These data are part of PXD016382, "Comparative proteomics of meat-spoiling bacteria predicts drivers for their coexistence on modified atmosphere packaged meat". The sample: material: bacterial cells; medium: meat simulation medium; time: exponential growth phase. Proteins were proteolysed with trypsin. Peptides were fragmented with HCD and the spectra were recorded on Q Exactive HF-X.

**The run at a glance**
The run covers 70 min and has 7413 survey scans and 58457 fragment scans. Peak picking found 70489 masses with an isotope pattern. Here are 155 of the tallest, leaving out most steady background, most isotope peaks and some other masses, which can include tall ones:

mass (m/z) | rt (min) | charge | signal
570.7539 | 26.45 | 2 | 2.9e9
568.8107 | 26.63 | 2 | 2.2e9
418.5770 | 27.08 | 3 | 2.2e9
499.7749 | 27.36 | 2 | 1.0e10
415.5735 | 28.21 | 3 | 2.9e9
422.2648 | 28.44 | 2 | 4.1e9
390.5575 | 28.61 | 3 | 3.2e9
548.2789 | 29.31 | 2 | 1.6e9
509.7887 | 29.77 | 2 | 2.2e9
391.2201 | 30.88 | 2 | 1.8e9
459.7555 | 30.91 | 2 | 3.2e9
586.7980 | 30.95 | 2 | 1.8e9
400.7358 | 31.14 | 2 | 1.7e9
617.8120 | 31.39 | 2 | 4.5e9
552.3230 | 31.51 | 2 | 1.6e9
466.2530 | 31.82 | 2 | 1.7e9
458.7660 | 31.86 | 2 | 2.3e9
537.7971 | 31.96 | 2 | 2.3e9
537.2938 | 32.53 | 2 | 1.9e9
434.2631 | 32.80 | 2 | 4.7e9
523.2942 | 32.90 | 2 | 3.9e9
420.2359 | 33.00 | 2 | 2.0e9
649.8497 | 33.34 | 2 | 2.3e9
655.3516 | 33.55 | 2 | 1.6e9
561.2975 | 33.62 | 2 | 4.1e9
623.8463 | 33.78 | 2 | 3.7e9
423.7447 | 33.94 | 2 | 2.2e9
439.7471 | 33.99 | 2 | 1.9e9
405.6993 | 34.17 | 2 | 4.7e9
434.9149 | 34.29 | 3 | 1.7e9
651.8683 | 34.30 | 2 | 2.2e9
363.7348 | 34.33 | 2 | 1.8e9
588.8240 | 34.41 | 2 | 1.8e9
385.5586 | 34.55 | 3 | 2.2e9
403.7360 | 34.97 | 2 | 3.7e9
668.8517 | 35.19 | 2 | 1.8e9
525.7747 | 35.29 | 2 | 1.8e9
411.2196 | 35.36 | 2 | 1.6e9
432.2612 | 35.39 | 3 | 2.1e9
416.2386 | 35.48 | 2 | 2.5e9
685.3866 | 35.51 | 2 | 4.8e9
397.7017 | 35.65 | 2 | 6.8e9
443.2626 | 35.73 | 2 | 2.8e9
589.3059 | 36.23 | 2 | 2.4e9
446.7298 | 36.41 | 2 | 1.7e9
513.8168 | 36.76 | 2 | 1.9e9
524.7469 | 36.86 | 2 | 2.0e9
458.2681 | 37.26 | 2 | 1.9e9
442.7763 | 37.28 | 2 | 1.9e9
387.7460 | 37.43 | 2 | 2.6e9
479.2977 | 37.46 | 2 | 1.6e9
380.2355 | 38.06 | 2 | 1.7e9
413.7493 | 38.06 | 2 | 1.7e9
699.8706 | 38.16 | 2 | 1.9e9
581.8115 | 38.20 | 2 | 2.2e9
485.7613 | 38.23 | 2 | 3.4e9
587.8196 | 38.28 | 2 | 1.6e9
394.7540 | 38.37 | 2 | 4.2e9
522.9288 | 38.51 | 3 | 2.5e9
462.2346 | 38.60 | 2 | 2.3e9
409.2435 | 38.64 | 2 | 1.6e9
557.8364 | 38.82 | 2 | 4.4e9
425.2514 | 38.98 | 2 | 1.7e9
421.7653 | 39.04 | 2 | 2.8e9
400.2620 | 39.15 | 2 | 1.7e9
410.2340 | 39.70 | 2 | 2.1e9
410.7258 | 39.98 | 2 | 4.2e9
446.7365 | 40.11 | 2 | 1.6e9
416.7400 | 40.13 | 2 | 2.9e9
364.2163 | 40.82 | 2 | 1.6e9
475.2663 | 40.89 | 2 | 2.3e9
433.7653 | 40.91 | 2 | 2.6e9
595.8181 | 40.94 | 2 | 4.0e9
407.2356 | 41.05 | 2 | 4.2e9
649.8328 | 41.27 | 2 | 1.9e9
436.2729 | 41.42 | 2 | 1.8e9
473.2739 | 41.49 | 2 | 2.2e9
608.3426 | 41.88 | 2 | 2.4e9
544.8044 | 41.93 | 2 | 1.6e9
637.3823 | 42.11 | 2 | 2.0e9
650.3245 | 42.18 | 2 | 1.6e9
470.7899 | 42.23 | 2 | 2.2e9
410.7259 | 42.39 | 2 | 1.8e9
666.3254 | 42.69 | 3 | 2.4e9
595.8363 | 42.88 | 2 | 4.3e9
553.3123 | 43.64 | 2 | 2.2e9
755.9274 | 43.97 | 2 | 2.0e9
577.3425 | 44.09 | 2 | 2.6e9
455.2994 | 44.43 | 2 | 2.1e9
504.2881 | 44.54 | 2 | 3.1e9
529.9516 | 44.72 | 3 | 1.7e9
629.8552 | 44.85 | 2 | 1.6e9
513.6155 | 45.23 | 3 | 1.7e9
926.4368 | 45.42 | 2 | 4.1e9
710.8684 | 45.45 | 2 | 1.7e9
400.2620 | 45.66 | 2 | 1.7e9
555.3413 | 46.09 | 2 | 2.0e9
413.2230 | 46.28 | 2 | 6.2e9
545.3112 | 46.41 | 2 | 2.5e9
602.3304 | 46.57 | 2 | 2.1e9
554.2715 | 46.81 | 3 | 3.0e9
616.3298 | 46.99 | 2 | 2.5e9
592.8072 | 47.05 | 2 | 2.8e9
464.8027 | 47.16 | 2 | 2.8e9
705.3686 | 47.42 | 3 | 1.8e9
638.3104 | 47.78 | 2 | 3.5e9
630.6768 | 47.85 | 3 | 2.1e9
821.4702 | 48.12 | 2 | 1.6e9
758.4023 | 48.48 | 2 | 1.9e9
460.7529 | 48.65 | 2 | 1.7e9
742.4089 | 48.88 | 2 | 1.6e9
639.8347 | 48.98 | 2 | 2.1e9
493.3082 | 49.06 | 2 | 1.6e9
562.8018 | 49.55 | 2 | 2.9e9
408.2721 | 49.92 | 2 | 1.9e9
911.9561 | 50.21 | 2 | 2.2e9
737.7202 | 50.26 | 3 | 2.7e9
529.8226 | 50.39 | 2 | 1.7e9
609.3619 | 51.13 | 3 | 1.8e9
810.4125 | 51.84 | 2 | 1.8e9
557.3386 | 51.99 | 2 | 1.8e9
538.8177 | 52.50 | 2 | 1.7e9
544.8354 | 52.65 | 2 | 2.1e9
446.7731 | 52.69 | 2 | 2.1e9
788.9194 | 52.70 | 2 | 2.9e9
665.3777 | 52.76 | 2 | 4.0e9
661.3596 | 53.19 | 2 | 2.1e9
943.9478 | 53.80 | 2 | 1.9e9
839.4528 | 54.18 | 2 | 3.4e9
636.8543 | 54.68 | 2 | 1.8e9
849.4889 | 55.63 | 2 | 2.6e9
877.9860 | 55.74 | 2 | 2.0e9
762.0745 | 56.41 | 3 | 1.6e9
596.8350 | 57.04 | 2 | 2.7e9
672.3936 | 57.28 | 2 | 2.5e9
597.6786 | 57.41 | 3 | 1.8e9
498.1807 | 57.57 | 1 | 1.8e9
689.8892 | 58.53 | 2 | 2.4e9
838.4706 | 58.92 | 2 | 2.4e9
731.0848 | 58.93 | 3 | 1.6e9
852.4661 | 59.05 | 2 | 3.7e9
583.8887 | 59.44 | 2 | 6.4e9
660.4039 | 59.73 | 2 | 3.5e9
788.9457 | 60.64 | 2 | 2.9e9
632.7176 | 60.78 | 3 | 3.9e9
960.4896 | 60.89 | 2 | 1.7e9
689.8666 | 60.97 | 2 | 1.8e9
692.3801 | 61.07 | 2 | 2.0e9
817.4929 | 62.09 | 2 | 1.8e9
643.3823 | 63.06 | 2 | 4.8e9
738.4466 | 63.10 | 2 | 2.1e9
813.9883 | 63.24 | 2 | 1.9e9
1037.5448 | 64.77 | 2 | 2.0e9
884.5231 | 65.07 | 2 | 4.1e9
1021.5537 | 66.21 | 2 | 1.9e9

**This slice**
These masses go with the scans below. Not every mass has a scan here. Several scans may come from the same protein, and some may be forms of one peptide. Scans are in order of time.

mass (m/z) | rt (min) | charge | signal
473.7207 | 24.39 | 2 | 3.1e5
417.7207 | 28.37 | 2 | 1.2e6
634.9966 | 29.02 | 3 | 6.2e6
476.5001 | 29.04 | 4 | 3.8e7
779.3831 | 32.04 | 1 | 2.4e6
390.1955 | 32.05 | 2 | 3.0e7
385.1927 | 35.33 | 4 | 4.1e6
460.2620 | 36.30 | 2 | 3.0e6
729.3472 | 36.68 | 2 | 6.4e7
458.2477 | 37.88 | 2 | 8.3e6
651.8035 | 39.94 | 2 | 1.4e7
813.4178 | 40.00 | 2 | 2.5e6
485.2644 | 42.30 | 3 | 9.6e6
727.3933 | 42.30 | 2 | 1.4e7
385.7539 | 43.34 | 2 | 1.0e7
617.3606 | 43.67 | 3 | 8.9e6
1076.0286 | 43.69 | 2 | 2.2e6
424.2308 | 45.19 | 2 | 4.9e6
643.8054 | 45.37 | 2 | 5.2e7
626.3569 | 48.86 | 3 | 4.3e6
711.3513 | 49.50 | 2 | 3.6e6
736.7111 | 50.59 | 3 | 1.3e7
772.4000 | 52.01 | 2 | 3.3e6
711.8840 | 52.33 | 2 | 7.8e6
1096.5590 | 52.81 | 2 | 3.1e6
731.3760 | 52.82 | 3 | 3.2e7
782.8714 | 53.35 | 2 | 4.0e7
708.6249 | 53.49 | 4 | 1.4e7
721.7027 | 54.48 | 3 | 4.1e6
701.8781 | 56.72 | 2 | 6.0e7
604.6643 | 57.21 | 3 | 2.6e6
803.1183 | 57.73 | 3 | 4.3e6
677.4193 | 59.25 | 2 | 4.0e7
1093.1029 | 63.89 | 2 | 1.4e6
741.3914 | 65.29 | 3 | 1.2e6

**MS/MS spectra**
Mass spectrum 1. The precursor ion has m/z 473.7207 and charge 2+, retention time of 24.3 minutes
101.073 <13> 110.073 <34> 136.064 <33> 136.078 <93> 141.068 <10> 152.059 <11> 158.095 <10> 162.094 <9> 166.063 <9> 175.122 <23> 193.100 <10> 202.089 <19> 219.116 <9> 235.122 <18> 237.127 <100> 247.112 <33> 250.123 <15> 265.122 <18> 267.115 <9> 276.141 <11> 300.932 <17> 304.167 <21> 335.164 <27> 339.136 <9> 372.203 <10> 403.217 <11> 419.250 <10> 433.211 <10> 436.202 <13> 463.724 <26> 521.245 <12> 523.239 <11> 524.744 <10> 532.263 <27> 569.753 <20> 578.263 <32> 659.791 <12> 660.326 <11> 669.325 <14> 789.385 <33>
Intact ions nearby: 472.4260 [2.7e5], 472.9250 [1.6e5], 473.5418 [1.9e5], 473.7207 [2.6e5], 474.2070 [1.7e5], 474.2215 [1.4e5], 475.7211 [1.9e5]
Peak identities: 175.122 [y1] | 403.217 [y3] | 532.263 [y4] | 669.325 [y5] | 335.164 [y5(2+)] | 158.095 [y1-NH3] | 250.123 [a2] | 110.073 [immonium H] | 136.078 [immonium Y]
Interpretation: NYHEMPR
Match probability: 75%

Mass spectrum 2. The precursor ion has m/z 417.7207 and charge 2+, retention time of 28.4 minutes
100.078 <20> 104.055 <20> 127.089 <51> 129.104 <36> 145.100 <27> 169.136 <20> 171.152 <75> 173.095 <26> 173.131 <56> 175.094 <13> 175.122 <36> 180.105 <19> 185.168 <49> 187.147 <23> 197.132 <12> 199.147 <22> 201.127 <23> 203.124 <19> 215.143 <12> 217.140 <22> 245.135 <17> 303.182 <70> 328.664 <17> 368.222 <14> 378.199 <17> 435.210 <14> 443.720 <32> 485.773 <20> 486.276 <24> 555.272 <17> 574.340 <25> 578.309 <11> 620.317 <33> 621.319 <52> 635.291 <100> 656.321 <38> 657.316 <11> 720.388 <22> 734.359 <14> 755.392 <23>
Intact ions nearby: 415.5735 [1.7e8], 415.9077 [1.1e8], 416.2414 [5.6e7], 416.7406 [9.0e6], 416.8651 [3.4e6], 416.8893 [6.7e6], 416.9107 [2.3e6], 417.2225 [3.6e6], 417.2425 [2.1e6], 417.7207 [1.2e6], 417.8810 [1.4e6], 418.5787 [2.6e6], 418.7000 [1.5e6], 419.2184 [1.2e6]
Peak identities: 175.122 [y1] | 435.210 [y3] | 635.291 [y5] | 734.359 [y6] | 199.147 [b2] | 171.152 [a2] | 104.055 [immonium M]
Interpretation: VVAEMER picked at isotope +1
Match probability: 90%

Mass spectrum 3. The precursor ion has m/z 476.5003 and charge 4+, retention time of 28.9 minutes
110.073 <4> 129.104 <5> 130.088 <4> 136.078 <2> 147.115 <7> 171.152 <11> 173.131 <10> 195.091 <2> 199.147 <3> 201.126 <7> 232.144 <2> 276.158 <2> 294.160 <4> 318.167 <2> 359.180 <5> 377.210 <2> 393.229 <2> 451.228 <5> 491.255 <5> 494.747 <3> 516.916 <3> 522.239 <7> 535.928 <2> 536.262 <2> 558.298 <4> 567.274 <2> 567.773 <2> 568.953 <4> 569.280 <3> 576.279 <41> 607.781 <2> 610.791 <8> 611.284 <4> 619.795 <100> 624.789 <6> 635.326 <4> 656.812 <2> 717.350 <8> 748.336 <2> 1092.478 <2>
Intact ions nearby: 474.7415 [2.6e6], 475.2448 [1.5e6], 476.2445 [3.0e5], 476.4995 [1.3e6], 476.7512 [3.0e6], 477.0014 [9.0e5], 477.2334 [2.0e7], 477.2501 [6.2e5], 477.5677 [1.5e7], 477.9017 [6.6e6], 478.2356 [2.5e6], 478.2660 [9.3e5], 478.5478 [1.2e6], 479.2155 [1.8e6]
Peak identities: 147.115 [y1] | 276.158 [y2] | 558.298 [y5] | 656.812 [y11(2+)] | 516.916 [y13(3+)] | 535.928 [y14(3+)] | 568.953 [y15(3+)] | 199.147 [b2] | 129.104 [y1-H2O] | 130.088 [y1-NH3] | 171.152 [a2] | 110.073 [immonium H] | 536.262 [y14(3+) iso1]
Interpretation: VVVGHVVTC[Carbamidomethyl]EQHPNAEK
Match probability: 90%

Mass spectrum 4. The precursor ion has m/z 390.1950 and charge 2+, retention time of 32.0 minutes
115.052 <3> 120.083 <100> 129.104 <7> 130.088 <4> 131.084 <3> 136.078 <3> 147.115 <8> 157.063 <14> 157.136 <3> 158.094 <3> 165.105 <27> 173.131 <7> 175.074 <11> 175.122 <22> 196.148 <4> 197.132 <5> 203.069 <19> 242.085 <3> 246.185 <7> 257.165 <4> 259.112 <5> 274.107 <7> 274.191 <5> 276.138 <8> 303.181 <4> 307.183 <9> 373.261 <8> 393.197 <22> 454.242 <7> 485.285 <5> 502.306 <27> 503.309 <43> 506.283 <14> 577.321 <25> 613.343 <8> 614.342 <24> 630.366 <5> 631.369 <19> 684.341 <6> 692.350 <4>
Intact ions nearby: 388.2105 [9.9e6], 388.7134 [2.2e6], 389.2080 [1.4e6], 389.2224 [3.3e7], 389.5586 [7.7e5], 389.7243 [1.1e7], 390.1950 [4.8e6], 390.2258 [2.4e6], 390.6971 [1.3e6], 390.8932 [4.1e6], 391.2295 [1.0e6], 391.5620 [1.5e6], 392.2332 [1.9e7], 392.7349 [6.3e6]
Peak identities: 175.122 [y1] | 393.197 [y3] | 506.283 [y4] | 577.321 [y5] | 692.350 [y6] | 203.069 [b2] | 274.107 [b3] | 158.094 [y1-NH3] | 175.074 [a2]
Interpretation: SDALSMR
Match probability: 99%

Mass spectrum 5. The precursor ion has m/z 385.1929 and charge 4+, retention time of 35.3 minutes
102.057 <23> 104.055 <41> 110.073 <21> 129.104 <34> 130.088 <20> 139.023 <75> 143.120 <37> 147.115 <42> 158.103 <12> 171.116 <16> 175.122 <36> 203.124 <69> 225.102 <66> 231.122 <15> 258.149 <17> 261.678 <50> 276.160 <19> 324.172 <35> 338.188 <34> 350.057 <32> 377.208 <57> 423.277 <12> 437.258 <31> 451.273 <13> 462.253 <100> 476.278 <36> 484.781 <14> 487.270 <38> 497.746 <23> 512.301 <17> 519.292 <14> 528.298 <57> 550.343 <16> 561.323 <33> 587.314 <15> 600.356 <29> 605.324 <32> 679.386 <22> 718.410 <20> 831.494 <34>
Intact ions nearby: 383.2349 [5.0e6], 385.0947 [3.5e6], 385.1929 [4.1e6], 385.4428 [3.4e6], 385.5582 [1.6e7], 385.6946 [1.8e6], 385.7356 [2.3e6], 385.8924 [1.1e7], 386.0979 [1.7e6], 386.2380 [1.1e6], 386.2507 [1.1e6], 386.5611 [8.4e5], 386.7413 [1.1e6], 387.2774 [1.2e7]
Peak identities: 175.122 [y1] | 512.301 [y4] | 497.746 [y8(2+)] | 104.055 [immonium M] | 110.073 [immonium H]
Interpretation: LAMPMSEEHSHLR
Match probability: 90%

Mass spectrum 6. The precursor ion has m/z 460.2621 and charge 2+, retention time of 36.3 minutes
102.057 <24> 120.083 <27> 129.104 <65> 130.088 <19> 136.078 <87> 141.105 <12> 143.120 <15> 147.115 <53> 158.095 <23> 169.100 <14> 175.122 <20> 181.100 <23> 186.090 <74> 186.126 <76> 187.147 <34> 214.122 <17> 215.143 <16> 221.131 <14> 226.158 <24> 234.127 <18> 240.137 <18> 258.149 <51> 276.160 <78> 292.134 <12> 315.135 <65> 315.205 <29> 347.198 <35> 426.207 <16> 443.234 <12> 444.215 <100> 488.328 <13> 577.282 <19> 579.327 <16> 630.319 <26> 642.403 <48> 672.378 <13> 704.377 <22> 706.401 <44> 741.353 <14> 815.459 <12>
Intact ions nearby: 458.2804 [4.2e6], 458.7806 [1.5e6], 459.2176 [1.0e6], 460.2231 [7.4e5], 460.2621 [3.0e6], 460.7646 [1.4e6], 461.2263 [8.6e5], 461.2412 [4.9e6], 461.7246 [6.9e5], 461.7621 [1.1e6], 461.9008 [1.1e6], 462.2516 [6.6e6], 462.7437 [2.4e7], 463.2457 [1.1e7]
Peak identities: 175.122 [y1] | 488.328 [y4] | 706.401 [y6] | 214.122 [b2] | 158.095 [y1-NH3] | 186.126 [a2]
Interpretation: NVAM[Oxidation]VTLR
Match probability: 90%

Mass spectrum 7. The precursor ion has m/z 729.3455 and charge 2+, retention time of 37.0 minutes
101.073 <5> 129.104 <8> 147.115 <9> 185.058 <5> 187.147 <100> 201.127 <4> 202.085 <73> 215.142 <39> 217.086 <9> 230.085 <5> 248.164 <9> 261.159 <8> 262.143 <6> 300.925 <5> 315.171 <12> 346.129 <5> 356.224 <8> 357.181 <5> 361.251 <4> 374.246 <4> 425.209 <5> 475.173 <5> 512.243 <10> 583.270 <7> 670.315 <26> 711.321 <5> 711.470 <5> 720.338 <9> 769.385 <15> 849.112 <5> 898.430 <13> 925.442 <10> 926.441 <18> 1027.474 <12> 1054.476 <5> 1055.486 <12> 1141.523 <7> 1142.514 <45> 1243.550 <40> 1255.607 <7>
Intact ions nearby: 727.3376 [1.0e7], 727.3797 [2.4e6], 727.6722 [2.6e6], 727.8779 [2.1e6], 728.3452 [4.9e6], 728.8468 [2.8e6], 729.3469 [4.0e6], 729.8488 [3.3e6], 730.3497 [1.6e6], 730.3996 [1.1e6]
Peak identities: 147.115 [y1] | 262.143 [y2] | 425.209 [y3] | 512.243 [y4] | 670.315 [y6] | 769.385 [y7] | 898.430 [y8] | 1027.474 [y9] | 1243.550 [y11] | 215.142 [b2] | 129.104 [y1-H2O] | 187.147 [a2] | 720.338 [precursor-H2O(2+)] | 217.086 [internal-TD] | 346.129 [internal-TDE] | 475.173 [internal-TDEE]
Interpretation: TLTDEEVSASYDK
Match probability: 99%
Probable second peptide in the scan: SNLSEGDNDYLTK (2+), giving 202.085 [b2] | 248.164 [y2] | 315.171 [b3] | 361.251 [y3] | 925.442 [y8] | 1141.523 [y10]

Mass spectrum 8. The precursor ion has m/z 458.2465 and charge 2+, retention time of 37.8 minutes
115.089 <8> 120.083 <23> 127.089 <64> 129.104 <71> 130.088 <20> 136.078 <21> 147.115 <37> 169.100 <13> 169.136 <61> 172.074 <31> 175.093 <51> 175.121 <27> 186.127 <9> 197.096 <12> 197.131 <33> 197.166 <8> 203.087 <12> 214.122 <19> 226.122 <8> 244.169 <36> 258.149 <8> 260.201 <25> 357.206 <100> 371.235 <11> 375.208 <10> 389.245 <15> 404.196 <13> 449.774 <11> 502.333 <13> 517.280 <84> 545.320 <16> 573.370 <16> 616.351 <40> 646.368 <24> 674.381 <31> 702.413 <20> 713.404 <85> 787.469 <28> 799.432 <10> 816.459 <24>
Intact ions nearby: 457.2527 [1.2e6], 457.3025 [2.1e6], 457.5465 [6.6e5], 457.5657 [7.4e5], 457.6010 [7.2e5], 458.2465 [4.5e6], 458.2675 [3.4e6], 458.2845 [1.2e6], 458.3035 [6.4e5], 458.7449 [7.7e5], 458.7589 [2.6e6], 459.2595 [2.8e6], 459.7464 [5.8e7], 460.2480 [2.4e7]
Peak identities: 175.121 [y1] | 404.196 [y3] | 517.280 [y4] | 616.351 [y5] | 713.404 [y6] | 357.206 [y6(2+)] | 203.087 [b2] | 175.093 [a2]
Interpretation: AMPVLNDR
Match probability: 99%
Probable second peptide in the scan: VNEALEIK (2+), giving 147.115 [y1] | 214.122 [b2] | 260.201 [y2] | 389.245 [y3] | 502.333 [y4] | 573.370 [y5] | 702.413 [y6] | 816.459 [y7]

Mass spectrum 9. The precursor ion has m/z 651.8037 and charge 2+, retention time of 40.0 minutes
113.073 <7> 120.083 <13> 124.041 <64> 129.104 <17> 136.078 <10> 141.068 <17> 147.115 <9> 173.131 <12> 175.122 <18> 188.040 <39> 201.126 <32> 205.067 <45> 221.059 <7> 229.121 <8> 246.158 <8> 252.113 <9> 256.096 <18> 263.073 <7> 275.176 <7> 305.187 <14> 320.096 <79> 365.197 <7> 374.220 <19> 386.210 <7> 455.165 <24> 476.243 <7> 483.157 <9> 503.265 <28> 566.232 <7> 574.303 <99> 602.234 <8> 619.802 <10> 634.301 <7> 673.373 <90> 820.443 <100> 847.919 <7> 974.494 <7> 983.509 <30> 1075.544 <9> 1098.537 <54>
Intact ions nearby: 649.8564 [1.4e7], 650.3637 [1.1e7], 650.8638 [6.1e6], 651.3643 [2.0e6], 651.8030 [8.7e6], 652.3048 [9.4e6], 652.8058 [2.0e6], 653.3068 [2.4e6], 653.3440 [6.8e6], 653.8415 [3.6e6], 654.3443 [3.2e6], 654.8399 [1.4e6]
Peak identities: 175.122 [y1] | 246.158 [y2] | 374.220 [y3] | 503.265 [y4] | 574.303 [y5] | 673.373 [y6] | 820.443 [y7] | 983.509 [y8] | 1098.537 [y9] | 205.067 [b2] | 320.096 [b3] | 483.157 [b4] | 141.068 [b2-CH4SO] | 256.096 [b3-CH4SO] | 566.232 [b5-CH4SO] | 455.165 [a4] | 619.802 [precursor-CH4SO(2+)] | 263.073 [internal-M[Oxidation]D] | 120.083 [immonium F] | 136.078 [immonium Y]
Interpretation: GM[Oxidation]DYFVAEQAR
Match probability: 99%

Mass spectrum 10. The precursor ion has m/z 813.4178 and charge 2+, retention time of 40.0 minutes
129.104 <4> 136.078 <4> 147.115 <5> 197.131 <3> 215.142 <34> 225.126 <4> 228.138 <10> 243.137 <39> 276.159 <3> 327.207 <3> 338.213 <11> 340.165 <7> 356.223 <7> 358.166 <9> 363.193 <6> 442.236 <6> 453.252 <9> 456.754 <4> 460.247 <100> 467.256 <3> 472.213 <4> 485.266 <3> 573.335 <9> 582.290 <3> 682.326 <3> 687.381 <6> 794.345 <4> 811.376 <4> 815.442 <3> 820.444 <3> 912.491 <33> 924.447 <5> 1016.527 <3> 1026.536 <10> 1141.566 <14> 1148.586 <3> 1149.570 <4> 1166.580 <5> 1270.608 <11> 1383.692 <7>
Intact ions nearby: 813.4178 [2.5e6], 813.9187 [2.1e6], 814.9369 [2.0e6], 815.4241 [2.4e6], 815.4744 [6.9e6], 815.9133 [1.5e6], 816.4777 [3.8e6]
Peak identities: 147.115 [y1] | 276.159 [y2] | 363.193 [y3] | 460.247 [y4] | 573.335 [y5] | 687.381 [y6] | 815.442 [y7] | 912.491 [y8] | 456.754 [y8(2+)] | 1026.536 [y9] | 1141.566 [y10] | 1270.608 [y11] | 1383.692 [y12] | 243.137 [b2] | 356.223 [b3] | 485.266 [b4] | 1166.580 [b10] | 129.104 [y1-H2O] | 442.236 [y4-H2O] | 225.126 [b2-H2O] | 338.213 [b3-H2O] | 467.256 [b4-H2O] | 582.290 [b5-H2O] | 215.142 [a2] | 228.138 [internal-NI] | 340.165 [internal-NPQ] | 358.166 [internal-LED] | 453.252 [internal-PQNI] | 472.213 [internal-LEDN]
Interpretation: EILEDNPQNIPSEK
Match probability: 99%

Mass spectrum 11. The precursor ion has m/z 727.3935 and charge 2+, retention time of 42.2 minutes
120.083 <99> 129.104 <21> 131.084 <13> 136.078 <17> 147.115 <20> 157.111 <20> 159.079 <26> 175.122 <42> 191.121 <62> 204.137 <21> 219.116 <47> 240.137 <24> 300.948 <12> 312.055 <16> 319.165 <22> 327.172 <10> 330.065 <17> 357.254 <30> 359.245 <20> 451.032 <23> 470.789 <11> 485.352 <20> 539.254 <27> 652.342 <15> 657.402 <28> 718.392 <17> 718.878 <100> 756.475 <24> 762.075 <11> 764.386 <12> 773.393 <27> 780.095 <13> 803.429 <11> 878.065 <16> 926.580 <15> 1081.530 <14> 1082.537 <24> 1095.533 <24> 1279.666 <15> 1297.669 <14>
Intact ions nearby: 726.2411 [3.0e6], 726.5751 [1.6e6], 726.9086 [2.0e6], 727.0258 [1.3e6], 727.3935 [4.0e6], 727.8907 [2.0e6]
Peak identities: 175.122 [y1] | 359.245 [y3] | 1297.669 [y11] | 803.429 [b7] | 1095.533 [b9] | 1279.666 [b11] | 157.111 [y1-H2O] | 718.392 [precursor-H2O(2+)] | 718.878 [precursor-NH3(2+)] | 120.083 [immonium F] | 136.078 [immonium Y]
Interpretation: RQSNVAFYEIAR
Match probability: 90%

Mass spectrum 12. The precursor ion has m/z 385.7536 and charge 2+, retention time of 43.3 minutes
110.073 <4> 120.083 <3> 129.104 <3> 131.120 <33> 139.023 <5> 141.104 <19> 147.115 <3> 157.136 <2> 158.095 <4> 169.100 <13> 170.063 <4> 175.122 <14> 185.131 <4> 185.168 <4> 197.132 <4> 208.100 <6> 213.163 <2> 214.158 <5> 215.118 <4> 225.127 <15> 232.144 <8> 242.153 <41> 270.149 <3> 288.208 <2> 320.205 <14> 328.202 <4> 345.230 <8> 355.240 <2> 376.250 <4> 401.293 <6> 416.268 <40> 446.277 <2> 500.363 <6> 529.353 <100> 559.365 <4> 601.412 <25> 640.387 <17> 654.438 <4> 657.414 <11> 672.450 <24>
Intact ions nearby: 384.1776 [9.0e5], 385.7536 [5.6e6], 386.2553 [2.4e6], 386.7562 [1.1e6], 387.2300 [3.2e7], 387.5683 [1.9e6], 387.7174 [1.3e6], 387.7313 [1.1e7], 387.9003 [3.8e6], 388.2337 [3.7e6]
Peak identities: 175.122 [y1] | 232.144 [y2] | 345.230 [y3] | 416.268 [y4] | 529.353 [y5] | 657.414 [y6] | 242.153 [b2] | 355.240 [b3] | 158.095 [y1-NH3] | 215.118 [y2-NH3] | 328.202 [y3-NH3] | 640.387 [y6-NH3] | 225.127 [b2-NH3] | 214.158 [a2] | 157.136 [internal-IA-CO] | 185.131 [internal-IA]
Interpretation: LQIALGR
Match probability: 99%

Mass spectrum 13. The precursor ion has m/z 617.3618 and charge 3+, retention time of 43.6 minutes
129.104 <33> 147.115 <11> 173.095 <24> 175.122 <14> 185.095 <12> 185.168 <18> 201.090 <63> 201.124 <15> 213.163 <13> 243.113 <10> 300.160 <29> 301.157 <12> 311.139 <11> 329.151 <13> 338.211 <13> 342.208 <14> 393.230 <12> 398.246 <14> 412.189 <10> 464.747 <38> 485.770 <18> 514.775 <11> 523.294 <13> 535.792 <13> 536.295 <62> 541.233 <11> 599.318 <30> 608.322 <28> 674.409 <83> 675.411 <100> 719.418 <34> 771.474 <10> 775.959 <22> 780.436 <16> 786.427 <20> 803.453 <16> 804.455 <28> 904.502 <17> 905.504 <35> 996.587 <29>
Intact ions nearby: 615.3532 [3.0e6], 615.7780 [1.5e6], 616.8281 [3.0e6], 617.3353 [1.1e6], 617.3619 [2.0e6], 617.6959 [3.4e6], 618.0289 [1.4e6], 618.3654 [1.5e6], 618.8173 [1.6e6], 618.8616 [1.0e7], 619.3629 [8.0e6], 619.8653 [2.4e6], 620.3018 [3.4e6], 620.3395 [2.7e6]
Peak identities: 147.115 [y1] | 771.474 [y7] | 996.587 [y9] | 719.418 [y14(2+)] | 775.959 [y15(2+)] | 201.090 [b2] | 300.160 [b3] | 129.104 [y1-H2O] | 201.124 [y2-NH3] | 173.095 [a2] | 243.113 [internal-GNA] | 342.208 [internal-EVL]
Interpretation: AEVLGNAAKPQPITELAK
Match probability: 90%

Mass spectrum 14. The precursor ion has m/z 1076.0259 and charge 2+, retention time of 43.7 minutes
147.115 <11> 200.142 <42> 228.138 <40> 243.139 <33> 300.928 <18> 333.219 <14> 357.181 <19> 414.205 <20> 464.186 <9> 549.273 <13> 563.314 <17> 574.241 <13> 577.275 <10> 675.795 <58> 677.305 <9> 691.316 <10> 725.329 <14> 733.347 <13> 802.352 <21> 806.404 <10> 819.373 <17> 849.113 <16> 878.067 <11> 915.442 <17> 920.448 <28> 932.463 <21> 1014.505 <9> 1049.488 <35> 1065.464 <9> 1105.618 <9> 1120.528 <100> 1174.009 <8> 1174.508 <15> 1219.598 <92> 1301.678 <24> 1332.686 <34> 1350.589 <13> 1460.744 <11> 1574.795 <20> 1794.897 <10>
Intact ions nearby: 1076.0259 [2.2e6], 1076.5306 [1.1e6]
Peak identities: 147.115 [y1] | 333.219 [y3] | 563.314 [y5] | 806.404 [y7] | 920.448 [y8] | 1049.488 [y9] | 1120.528 [y10] | 1219.598 [y11] | 1332.686 [y12] | 1460.744 [y13] | 1574.795 [y14] | 228.138 [b2] | 357.181 [b3] | 414.205 [b4] | 577.275 [b5] | 691.316 [b6] | 819.373 [b7] | 932.463 [b8] | 802.352 [b7-NH3] | 915.442 [b8-NH3] | 1014.505 [b9-NH3] | 200.142 [a2] | 549.273 [a5] | 243.139 [internal-IE] | 464.186 [internal-EGYN]
Interpretation: NIEGYNQIVAENNETESVK
Match probability: 99%

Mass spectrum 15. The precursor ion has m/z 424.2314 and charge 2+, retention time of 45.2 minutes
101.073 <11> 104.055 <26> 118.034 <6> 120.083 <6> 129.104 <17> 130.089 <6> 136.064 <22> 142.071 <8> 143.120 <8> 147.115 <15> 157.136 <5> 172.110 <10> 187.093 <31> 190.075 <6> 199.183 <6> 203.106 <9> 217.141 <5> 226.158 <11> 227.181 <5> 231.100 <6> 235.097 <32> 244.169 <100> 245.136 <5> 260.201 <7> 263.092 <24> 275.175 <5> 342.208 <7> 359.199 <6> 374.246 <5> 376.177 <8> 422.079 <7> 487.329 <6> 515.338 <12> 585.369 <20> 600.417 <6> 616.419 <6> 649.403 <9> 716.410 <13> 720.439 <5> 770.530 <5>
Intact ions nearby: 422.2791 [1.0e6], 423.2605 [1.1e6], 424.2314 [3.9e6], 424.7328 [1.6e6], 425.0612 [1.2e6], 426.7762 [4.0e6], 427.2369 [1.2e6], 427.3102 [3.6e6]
Peak identities: 147.115 [y1] | 244.169 [y2] | 359.199 [y3] | 585.369 [y5] | 716.410 [y6] | 263.092 [b2] | 376.177 [b3] | 129.104 [y1-H2O] | 130.089 [y1-NH3] | 226.158 [y2-H2O] | 235.097 [a2] | 199.183 [internal-LI-CO] | 217.141 [internal-ML-CO] | 227.181 [internal-LI] | 245.136 [internal-ML] | 342.208 [internal-LID] | 104.055 [immonium M]
Interpretation: MMLIDPK
Match probability: 99%

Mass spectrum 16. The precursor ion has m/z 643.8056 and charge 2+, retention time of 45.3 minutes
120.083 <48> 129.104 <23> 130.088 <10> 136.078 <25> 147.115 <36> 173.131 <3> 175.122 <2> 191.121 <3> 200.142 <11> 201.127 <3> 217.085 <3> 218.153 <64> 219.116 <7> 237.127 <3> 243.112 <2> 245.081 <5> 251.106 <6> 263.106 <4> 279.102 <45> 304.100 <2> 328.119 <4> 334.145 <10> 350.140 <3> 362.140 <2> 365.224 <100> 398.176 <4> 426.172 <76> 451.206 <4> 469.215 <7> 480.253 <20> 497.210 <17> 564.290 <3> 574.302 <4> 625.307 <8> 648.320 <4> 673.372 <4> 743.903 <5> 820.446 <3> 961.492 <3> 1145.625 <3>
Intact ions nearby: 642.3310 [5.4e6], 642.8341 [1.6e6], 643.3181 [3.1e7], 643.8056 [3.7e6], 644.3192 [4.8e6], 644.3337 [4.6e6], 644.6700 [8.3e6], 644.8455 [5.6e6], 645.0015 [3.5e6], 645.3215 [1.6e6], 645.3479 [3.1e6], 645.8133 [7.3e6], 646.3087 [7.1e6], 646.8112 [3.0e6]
Against scan 9, the neutral mass is about 16.00 Da lighter. Shared peaks include scan 9's y1, y5, y6 and y7. Moved by the same mass: that scan's b3 to 304.100.
Peak identities: 175.122 [y1] | 574.302 [y5] | 673.372 [y6] | 820.446 [y7] | 304.100 [b3] | 120.083 [immonium F] | 136.078 [immonium Y]
Interpretation: GMDYFVAEQAR
Match probability: 99%

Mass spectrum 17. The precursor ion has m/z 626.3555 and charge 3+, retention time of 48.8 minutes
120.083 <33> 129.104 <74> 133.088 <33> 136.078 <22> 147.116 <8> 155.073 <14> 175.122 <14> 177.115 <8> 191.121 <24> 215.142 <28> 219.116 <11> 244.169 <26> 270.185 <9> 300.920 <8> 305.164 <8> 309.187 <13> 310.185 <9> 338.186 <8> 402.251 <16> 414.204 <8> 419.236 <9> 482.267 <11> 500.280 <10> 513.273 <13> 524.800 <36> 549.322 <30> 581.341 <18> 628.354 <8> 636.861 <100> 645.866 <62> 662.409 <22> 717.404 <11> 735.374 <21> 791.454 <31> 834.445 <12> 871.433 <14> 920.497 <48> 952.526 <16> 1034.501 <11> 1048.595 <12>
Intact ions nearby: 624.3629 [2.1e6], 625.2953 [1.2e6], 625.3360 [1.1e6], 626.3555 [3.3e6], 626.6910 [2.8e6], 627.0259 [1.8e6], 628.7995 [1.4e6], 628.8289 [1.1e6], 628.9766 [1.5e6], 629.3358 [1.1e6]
Peak identities: 175.122 [y1] | 735.374 [y7] | 834.445 [y8] | 952.526 [b9-H2O] | 120.083 [immonium F]
Interpretation: ANIPARISFAVSSAIDSR picked at isotope +2
Match probability: 35%
Runners-up: KAAPELKNTDISGTIYR (10%)
Different peptides fit this precursor.

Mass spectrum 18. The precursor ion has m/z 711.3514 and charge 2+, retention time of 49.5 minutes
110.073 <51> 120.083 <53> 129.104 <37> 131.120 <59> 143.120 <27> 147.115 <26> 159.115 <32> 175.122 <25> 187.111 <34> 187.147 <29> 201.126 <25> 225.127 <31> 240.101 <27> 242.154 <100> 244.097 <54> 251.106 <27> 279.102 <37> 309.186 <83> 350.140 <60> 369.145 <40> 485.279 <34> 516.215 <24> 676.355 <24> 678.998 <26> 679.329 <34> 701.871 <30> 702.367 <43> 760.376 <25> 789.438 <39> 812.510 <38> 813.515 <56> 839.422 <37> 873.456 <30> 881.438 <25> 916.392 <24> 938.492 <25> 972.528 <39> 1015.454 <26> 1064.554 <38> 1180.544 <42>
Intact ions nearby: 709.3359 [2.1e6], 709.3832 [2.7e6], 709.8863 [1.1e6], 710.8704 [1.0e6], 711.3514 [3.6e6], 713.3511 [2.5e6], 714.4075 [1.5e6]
Peak identities: 1180.544 [y10] | 242.154 [b2] | 1015.454 [y9-H2O] | 225.127 [b2-NH3] | 110.073 [immonium H] | 120.083 [immonium F]
Interpretation: LQFETTHEGNVF
Match probability: 35%

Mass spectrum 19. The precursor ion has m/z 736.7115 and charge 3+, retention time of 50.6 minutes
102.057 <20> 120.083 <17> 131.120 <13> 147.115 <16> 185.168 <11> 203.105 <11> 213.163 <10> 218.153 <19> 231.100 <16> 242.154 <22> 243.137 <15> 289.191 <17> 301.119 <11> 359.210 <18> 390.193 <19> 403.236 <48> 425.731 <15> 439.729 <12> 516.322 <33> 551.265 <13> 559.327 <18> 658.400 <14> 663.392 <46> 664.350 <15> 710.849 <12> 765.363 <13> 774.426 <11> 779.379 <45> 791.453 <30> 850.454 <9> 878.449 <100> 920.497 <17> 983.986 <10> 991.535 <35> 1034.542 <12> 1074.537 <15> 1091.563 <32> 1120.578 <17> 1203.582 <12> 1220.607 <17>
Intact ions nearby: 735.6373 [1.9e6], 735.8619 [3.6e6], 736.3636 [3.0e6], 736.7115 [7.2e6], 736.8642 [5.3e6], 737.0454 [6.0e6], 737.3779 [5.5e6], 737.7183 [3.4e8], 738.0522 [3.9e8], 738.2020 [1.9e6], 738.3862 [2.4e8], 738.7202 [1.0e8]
Peak identities: 359.210 [y3] | 559.327 [y5] | 658.400 [y6] | 983.986 [y17(2+)] | 242.154 [b2] | 1034.542 [y9-NH3] | 102.057 [immonium E] | 120.083 [immonium F]
Interpretation: LQFETTHEGNVFM[Oxidation]VTVPSR
Match probability: 60%

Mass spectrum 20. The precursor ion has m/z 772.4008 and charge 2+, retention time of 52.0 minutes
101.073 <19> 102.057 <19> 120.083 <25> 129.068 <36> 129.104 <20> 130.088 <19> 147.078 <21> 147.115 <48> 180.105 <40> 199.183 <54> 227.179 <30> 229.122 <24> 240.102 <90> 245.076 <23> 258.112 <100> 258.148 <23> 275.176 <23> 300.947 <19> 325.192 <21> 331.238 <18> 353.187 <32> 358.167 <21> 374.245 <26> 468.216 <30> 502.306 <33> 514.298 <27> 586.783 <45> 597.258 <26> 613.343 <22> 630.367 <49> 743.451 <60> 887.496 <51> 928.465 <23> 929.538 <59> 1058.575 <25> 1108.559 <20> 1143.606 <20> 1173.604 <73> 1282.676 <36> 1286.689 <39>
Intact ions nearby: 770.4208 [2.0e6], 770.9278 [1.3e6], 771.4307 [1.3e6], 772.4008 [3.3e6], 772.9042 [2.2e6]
Peak identities: 147.115 [y1] | 275.176 [y2] | 374.245 [y3] | 502.306 [y4] | 630.367 [y5] | 743.451 [y6] | 929.538 [y7] | 1058.575 [y8] | 1173.604 [y9] | 1286.689 [y10] | 258.112 [b2] | 129.104 [y1-H2O] | 130.088 [y1-NH3] | 258.148 [y2-NH3] | 613.343 [y5-NH3] | 240.102 [b2-H2O] | 353.187 [b3-H2O] | 468.216 [b4-H2O] | 597.258 [b5-H2O] | 102.057 [a1] | 229.122 [internal-ID] | 358.167 [internal-IDE] | 101.073 [immonium Q]
Interpretation: EQIDEWIQQVQK
Match probability: 99%

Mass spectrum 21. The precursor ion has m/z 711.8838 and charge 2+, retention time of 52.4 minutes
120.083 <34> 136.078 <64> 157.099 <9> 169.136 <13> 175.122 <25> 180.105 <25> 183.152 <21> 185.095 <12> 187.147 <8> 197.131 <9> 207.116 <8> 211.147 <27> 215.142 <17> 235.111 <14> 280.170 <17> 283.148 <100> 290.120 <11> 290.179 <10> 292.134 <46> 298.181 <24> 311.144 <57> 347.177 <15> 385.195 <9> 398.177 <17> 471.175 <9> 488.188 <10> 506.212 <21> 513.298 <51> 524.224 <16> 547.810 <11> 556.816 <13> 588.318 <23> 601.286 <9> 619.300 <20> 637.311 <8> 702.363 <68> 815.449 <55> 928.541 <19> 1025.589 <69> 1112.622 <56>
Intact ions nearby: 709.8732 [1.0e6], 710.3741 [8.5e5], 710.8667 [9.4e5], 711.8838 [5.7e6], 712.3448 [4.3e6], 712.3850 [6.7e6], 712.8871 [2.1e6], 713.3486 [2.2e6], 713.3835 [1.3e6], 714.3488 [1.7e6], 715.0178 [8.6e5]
Peak identities: 175.122 [y1] | 588.318 [y5] | 702.363 [y6] | 815.449 [y7] | 928.541 [y8] | 1025.589 [y9] | 513.298 [y9(2+)] | 1112.622 [y10] | 556.816 [y10(2+)] | 311.144 [b2] | 398.177 [b3] | 547.810 [y10-H2O(2+)] | 283.148 [a2] | 157.099 [internal-SP-CO] | 183.152 [internal-PL-CO] | 185.095 [internal-SP] | 207.116 [internal-FS-CO] | 211.147 [internal-PL] | 235.111 [internal-FS] | 280.170 [internal-SPL-H2O] | 298.181 [internal-SPL] | 120.083 [immonium F] | 136.078 [immonium Y]
Interpretation: YFSPLINGQLDR
Match probability: 99%

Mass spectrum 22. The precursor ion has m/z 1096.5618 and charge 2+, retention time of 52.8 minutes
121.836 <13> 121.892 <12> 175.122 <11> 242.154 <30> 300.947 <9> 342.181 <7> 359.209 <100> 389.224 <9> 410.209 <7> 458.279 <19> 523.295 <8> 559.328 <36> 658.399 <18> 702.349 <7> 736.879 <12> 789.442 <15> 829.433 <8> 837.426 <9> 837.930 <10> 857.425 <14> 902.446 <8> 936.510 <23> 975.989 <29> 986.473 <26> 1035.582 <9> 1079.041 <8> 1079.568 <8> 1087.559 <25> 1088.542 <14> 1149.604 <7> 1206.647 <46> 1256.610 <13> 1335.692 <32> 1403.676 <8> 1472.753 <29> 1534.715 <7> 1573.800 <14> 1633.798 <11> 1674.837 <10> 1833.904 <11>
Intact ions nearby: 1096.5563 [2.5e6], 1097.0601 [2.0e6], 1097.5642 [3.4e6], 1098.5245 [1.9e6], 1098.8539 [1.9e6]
Peak identities: 175.122 [y1] | 359.209 [y3] | 458.279 [y4] | 559.328 [y5] | 658.399 [y6] | 789.442 [y7] | 936.510 [y8] | 1035.582 [y9] | 1206.647 [y11] | 1335.692 [y12] | 1472.753 [y13] | 736.879 [y13(2+)] | 1573.800 [y14] | 1674.837 [y15] | 837.930 [y15(2+)] | 902.446 [y16(2+)] | 975.989 [y17(2+)] | 242.154 [b2] | 389.224 [b3] | 857.425 [b7] | 986.473 [b8] | 1256.610 [b11] | 1403.676 [b12] | 1534.715 [b13] | 1633.798 [b14] | 1833.904 [b16] | 342.181 [y3-NH3] | 702.349 [b6-H2O] | 829.433 [a7] | 1087.559 [precursor-H2O(2+)]
Interpretation: LQFETTHEGNVFMVTVPSR
Match probability: 99%

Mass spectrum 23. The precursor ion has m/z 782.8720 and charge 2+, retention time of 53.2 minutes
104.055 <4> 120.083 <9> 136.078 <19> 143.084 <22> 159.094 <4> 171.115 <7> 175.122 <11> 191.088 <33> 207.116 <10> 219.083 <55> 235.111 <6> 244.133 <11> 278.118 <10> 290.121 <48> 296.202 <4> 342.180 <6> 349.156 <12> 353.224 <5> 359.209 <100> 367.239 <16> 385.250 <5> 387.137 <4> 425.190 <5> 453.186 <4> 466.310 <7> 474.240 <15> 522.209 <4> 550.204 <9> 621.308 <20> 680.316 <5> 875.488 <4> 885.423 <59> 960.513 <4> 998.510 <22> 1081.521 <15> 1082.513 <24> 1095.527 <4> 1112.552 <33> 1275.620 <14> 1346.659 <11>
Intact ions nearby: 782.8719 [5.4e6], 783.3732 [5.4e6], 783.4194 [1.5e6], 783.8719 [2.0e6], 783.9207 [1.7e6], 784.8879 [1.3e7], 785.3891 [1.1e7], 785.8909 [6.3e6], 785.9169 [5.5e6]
Peak identities: 175.122 [y1] | 359.209 [y3] | 474.240 [y4] | 621.308 [y5] | 885.423 [y7] | 998.510 [y8] | 1112.552 [y9] | 1275.620 [y10] | 1346.659 [y11] | 219.083 [b2] | 290.121 [b3] | 453.186 [b4] | 680.316 [b6] | 342.180 [y3-NH3] | 1095.527 [y9-NH3] | 550.204 [b5-NH3] | 191.088 [a2] | 425.190 [a4] | 207.116 [internal-AY-CO] | 235.111 [internal-AY] | 278.118 [internal-YN] | 349.156 [internal-AYN] | 104.055 [immonium M] | 120.083 [immonium F] | 136.078 [immonium Y]
Interpretation: SMAYNLTYFDPSR
Match probability: 99%

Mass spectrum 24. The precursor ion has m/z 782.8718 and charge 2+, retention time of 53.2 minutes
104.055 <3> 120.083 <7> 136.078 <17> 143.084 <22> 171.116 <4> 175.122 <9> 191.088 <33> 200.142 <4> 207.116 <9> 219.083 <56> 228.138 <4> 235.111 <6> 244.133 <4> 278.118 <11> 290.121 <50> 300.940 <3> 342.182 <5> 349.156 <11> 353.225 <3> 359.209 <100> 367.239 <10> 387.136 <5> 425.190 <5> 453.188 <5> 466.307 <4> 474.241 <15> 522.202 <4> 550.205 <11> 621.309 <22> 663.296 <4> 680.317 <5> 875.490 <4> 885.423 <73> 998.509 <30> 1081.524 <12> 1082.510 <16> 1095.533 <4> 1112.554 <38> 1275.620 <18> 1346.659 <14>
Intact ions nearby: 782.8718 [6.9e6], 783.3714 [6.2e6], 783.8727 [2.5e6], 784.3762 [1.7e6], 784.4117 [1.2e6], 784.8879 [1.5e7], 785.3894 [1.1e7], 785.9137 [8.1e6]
Same precursor as scan 23 and at about the same time. The peaks in common include scan 23's y3, y4, y5, y7, y8, y9, y10 and y11.
Peak identities: 175.122 [y1] | 359.209 [y3] | 474.241 [y4] | 621.309 [y5] | 885.423 [y7] | 998.509 [y8] | 1112.554 [y9] | 1275.620 [y10] | 1346.659 [y11] | 219.083 [b2] | 290.121 [b3] | 453.188 [b4] | 680.317 [b6] | 342.182 [y3-NH3] | 1095.533 [y9-NH3] | 550.205 [b5-NH3] | 663.296 [b6-NH3] | 191.088 [a2] | 425.190 [a4] | 200.142 [internal-NL-CO] | 207.116 [internal-AY-CO] | 228.138 [internal-NL] | 235.111 [internal-AY] | 278.118 [internal-YN] | 349.156 [internal-AYN] | 104.055 [immonium M] | 120.083 [immonium F] | 136.078 [immonium Y]
Interpretation: SMAYNLTYFDPSR
Match probability: 99%

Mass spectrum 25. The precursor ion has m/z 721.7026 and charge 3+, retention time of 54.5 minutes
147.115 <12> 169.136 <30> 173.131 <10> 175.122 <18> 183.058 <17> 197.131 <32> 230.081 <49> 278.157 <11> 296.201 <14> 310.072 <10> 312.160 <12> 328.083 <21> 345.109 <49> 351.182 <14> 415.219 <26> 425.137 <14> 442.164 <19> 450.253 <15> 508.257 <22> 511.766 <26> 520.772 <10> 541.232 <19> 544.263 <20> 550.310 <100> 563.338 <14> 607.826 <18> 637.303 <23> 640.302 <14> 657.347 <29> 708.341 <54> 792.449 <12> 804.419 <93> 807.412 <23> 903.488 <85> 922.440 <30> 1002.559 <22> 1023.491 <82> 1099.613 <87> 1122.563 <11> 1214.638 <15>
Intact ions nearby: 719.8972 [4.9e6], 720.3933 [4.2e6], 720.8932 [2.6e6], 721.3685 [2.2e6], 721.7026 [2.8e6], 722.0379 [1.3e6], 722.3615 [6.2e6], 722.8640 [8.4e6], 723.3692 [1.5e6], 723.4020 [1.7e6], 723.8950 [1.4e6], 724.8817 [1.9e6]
Peak identities: 175.122 [y1] | 508.257 [y4] | 637.303 [y5] | 708.341 [y6] | 807.412 [y7] | 922.440 [y8] | 1023.491 [y9] | 1122.563 [y10] | 351.182 [b3] | 450.253 [b4] | 563.338 [b5] | 792.449 [b8] | 520.772 [b10(2+)] | 511.766 [b10-H2O(2+)]
Interpretation: VNHVLGTAM[Oxidation]TVTDVAEAFDR picked at isotope +1
Match probability: 99%

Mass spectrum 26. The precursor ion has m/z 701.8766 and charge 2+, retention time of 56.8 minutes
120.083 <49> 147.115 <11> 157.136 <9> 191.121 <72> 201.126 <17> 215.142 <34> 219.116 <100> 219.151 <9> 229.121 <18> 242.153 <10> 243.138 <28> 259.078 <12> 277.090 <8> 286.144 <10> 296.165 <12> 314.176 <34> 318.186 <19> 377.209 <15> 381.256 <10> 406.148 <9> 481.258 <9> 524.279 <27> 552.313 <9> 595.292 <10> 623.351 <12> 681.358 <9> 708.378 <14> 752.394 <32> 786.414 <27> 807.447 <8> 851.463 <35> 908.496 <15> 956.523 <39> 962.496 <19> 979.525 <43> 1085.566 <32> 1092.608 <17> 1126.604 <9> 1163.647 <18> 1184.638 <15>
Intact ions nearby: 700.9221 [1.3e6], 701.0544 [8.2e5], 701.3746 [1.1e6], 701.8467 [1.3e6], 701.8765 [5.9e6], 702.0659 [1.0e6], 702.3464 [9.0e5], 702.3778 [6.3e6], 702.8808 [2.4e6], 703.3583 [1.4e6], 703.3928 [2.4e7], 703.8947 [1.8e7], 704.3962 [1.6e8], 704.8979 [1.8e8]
Peak identities: 147.115 [y1] | 377.209 [y3] | 524.279 [y4] | 623.351 [y5] | 786.414 [y6] | 956.523 [y8] | 1085.566 [y9] | 1184.638 [y10] | 219.116 [b2] | 318.186 [b3] | 191.121 [a2] | 201.126 [internal-VE-CO] | 229.121 [internal-VE] | 286.144 [internal-VEG] | 120.083 [immonium F]
Interpretation: AFVEGIYVFTEK
Match probability: 99%

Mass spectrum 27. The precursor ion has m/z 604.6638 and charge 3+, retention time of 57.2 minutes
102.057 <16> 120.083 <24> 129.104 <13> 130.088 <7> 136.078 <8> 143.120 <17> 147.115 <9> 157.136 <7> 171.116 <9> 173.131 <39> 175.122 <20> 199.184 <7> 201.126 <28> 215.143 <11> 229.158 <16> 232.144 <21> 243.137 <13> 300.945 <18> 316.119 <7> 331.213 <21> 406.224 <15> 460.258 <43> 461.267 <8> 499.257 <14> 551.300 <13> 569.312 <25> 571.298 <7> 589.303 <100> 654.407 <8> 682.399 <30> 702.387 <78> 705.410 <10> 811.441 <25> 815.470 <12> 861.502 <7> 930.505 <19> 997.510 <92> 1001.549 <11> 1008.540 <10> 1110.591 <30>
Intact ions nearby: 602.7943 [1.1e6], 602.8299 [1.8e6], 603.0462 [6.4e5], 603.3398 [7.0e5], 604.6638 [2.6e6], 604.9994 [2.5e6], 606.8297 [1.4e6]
Peak identities: 175.122 [y1] | 232.144 [y2] | 331.213 [y3] | 460.258 [y4] | 589.303 [y5] | 702.387 [y6] | 815.470 [y7] | 930.505 [y8] | 1001.549 [y9] | 569.312 [b5] | 682.399 [b6] | 811.441 [b7] | 406.224 [b7(2+)] | 997.510 [b9] | 499.257 [b9(2+)] | 1110.591 [b10] | 551.300 [b5-H2O] | 654.407 [a6] | 173.131 [internal-IS-CO] | 201.126 [internal-IS] | 215.143 [internal-IE-CO] | 243.137 [internal-IE] | 316.119 [internal-EAD] | 102.057 [immonium E]
Interpretation: RPDISIEADLLEEVGR
Match probability: 99%

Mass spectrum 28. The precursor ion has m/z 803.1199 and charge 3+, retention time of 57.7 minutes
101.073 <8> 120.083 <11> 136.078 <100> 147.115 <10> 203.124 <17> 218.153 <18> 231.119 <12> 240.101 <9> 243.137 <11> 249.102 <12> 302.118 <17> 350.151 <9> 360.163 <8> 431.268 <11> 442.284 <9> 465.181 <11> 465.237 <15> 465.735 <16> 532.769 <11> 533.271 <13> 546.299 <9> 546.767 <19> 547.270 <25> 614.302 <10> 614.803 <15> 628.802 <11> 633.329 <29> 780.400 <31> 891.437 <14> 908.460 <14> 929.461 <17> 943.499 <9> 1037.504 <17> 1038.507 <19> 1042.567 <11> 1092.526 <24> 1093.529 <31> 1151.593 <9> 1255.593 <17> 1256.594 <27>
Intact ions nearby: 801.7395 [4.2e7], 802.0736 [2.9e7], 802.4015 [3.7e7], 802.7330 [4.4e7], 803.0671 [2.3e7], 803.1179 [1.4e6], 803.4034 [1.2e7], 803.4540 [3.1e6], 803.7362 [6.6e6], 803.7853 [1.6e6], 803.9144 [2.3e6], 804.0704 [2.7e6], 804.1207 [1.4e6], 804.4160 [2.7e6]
Peak identities: 147.115 [y1] | 231.119 [b2] | 360.163 [b3] | 1092.526 [b10] | 203.124 [a2] | 136.078 [immonium Y] | 1093.529 [b10 iso1]
Interpretation: MVELSVYNGVPHLLTPVVTNPK
Match probability: 60%

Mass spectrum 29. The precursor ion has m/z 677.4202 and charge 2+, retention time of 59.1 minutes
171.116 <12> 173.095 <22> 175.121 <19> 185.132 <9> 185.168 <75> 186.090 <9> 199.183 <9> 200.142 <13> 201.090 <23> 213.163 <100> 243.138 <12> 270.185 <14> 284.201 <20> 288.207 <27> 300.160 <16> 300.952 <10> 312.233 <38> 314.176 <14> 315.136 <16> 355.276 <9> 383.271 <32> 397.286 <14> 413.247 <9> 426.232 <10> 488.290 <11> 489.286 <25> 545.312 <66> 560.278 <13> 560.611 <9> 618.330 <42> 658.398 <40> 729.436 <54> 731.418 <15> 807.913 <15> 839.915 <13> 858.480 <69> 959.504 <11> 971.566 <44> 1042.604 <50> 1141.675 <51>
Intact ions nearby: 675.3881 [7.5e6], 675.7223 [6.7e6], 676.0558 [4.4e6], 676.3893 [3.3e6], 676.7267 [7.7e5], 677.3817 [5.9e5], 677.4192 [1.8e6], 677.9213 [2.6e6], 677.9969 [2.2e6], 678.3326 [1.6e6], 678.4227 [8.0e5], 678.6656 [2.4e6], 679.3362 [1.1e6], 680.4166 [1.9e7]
Peak identities: 175.121 [y1] | 288.207 [y2] | 488.290 [y4] | 545.312 [y5] | 658.398 [y6] | 729.436 [y7] | 858.480 [y8] | 971.566 [y9] | 1042.604 [y10] | 1141.675 [y11] | 213.163 [b2] | 312.233 [b3] | 383.271 [b4] | 185.168 [a2] | 355.276 [a4] | 171.116 [internal-VA] | 173.095 [internal-EA-CO] | 185.132 [internal-AL] | 201.090 [internal-EA] | 243.138 [internal-LE] | 270.185 [internal-VVA] | 284.201 [internal-VAL] | 314.176 [internal-ALE] | 413.247 [internal-VALE]
Interpretation: IVVALEAIGAEIR
Match probability: 99%

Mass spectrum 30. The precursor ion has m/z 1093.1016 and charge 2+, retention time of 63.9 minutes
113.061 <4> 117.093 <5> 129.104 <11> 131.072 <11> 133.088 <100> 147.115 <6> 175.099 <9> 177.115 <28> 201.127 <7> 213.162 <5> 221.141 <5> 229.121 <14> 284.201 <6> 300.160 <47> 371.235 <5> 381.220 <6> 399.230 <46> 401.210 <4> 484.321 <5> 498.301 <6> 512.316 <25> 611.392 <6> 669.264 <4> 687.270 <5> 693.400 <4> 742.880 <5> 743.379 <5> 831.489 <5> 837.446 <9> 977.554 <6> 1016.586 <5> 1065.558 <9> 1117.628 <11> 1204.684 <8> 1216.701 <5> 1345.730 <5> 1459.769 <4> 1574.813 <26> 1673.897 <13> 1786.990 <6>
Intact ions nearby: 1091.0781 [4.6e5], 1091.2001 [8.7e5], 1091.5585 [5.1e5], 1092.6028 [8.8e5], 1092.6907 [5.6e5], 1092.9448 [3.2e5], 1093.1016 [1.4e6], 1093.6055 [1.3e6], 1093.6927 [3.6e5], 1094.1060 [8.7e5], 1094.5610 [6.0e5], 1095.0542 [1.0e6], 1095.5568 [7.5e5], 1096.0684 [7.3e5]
Peak identities: 147.115 [y1] | 831.489 [y7] | 1016.586 [y9] | 1117.628 [y10] | 1216.701 [y11] | 1345.730 [y12] | 1574.813 [y14] | 1673.897 [y15] | 837.446 [y15(2+)] | 229.121 [b2] | 300.160 [b3] | 399.230 [b4] | 512.316 [b5] | 129.104 [y1-H2O] | 381.220 [b4-H2O] | 201.127 [a2] | 371.235 [a4] | 484.321 [a5] | 213.162 [internal-VL] | 284.201 [internal-IAV]
Interpretation: DIAVLVN[Deamidated]NEVTNATLEDIIK
Match probability: 85%
Runners-up: DIAVLVNN[Deamidated]EVTNATLEDIIK (15%)
These differ only in where the modification sits.

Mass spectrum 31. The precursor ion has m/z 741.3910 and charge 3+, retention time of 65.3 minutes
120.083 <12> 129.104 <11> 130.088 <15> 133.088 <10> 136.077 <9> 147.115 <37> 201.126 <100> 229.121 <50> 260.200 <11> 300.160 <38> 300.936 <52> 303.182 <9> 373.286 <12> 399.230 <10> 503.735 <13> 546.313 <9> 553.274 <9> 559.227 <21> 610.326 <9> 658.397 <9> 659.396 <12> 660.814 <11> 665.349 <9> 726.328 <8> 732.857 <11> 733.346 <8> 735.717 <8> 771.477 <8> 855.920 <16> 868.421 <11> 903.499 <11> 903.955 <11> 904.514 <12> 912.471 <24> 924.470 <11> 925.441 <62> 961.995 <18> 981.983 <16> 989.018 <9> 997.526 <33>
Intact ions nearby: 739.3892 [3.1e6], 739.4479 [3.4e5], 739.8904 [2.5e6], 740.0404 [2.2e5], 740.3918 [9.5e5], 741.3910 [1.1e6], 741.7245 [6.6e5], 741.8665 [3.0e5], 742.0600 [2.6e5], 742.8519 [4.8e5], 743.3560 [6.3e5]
Peak identities: 147.115 [y1] | 260.200 [y2] | 373.286 [y3] | 855.920 [y15(2+)] | 912.471 [y16(2+)] | 997.526 [y18(2+)] | 665.349 [y18(3+)] | 229.121 [b2] | 300.160 [b3] | 399.230 [b4] | 129.104 [y1-H2O] | 130.088 [y1-NH3] | 903.955 [y16-NH3(2+)] | 989.018 [y18-NH3(2+)] | 201.126 [a2] | 735.717 [precursor-NH3(3+)]
Interpretation: DIAVLVNNEVTNATLEDIIK with a calcium ion in place of two protons (+37.947 Da) (unlocalised)
Match probability: 40%

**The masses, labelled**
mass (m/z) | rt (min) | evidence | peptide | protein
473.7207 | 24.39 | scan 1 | NYHEMPR (uncertain) | pheT, if the peptide is right
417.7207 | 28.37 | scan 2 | VVAEMER picked at isotope +1 | Cell division protein FtsK (A0A291KJB9)
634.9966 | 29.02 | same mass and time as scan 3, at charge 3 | VVVGHVVTC[Carbamidomethyl]EQHPNAEK | pheT
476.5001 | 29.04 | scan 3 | VVVGHVVTC[Carbamidomethyl]EQHPNAEK | pheT
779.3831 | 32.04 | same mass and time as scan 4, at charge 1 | SDALSMR | pheT
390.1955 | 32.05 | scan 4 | SDALSMR | pheT
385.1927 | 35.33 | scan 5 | LAMPMSEEHSHLR | pheT
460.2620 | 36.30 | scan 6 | NVAM[Oxidation]VTLR | Cell division protein FtsK (A0A291KJB9)
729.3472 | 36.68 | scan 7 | TLTDEEVSASYDK | pheT
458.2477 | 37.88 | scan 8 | AMPVLNDR | sigB
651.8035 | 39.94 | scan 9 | GM[Oxidation]DYFVAEQAR | pheT
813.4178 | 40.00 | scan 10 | EILEDNPQNIPSEK | Cell division protein FtsK (A0A291KJB9)
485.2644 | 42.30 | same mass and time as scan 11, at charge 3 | RQSNVAFYEIAR | pheT
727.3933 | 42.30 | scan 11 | RQSNVAFYEIAR | pheT
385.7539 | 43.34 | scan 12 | LQIALGR | Cell division protein FtsK (A0A291KJB9)
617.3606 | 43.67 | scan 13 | AEVLGNAAKPQPITELAK | Cell division protein FtsK (A0A291KJB9)
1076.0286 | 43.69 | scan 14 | NIEGYNQIVAENNETESVK | Cell division protein FtsK (A0A291KJB9)
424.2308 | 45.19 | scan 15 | MMLIDPK | Cell division protein FtsK (A0A291KJB9)
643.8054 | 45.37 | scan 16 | GMDYFVAEQAR | pheT
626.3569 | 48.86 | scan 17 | ANIPARISFAVSSAIDSR picked at isotope +2 (only a guess) | Cell division protein FtsK (A0A291KJB9), if the peptide is right
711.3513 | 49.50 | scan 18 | LQFETTHEGNVF (only a guess) | pheT, if the peptide is right
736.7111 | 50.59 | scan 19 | LQFETTHEGNVFM[Oxidation]VTVPSR (uncertain) | pheT, if the peptide is right
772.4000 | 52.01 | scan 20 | EQIDEWIQQVQK | sigB
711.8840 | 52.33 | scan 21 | YFSPLINGQLDR | Phospholipase (A0A1D2KBV0)
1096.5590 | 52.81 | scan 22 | LQFETTHEGNVFMVTVPSR | pheT
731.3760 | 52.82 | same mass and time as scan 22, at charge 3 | LQFETTHEGNVFMVTVPSR | pheT
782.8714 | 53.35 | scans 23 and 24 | SMAYNLTYFDPSR | pheT
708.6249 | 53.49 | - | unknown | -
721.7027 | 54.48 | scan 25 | VNHVLGTAM[Oxidation]TVTDVAEAFDR picked at isotope +1 | pheT
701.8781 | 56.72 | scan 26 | AFVEGIYVFTEK | pheT
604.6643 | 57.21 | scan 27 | RPDISIEADLLEEVGR | pheT
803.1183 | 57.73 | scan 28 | MVELSVYNGVPHLLTPVVTNPK (uncertain) | Cell division protein FtsK (A0A291KJB9), if the peptide is right
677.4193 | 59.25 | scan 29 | IVVALEAIGAEIR | pheT
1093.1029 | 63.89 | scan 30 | DIAVLVN[Deamidated]NEVTNATLEDIIK (site uncertain) | pheT
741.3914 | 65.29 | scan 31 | DIAVLVNNEVTNATLEDIIK with a calcium ion in place of two protons (+37.947 Da); the site is not settled (only a guess) | pheT, if the peptide is right

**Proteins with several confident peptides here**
- Scans 2, 6, 10, 12, 13, 14 and 15: 7 peptides of Cell division protein FtsK (CNY62_00040, A0A291KJB9). These scans cover residues 212-229, 361-389, 438-444, 475-481 and 493-511 of its 729 residues. Scans 17 and 28 may belong here too.
- Scans 3, 4, 5, 7, 9, 11, 16, 22, 23, 24, 25, 26, 27, 29 and 30: 13 peptides of Phenylalanine--tRNA ligase beta subunit (pheT, A0A1D2L887). These scans cover residues 46-62, 136-147, 174-180, 373-383, 422-476, 543-555, 573-584, 718-737 and 764-802 of its 802 residues. Scans 1, 18, 19 and 31 may belong here too.
- Scans 8 and 20: 2 peptides of RNA polymerase sigma factor SigB (sigB, A0A1D2KBV1). These scans cover residues 13-24 and 203-210 of its 261 residues.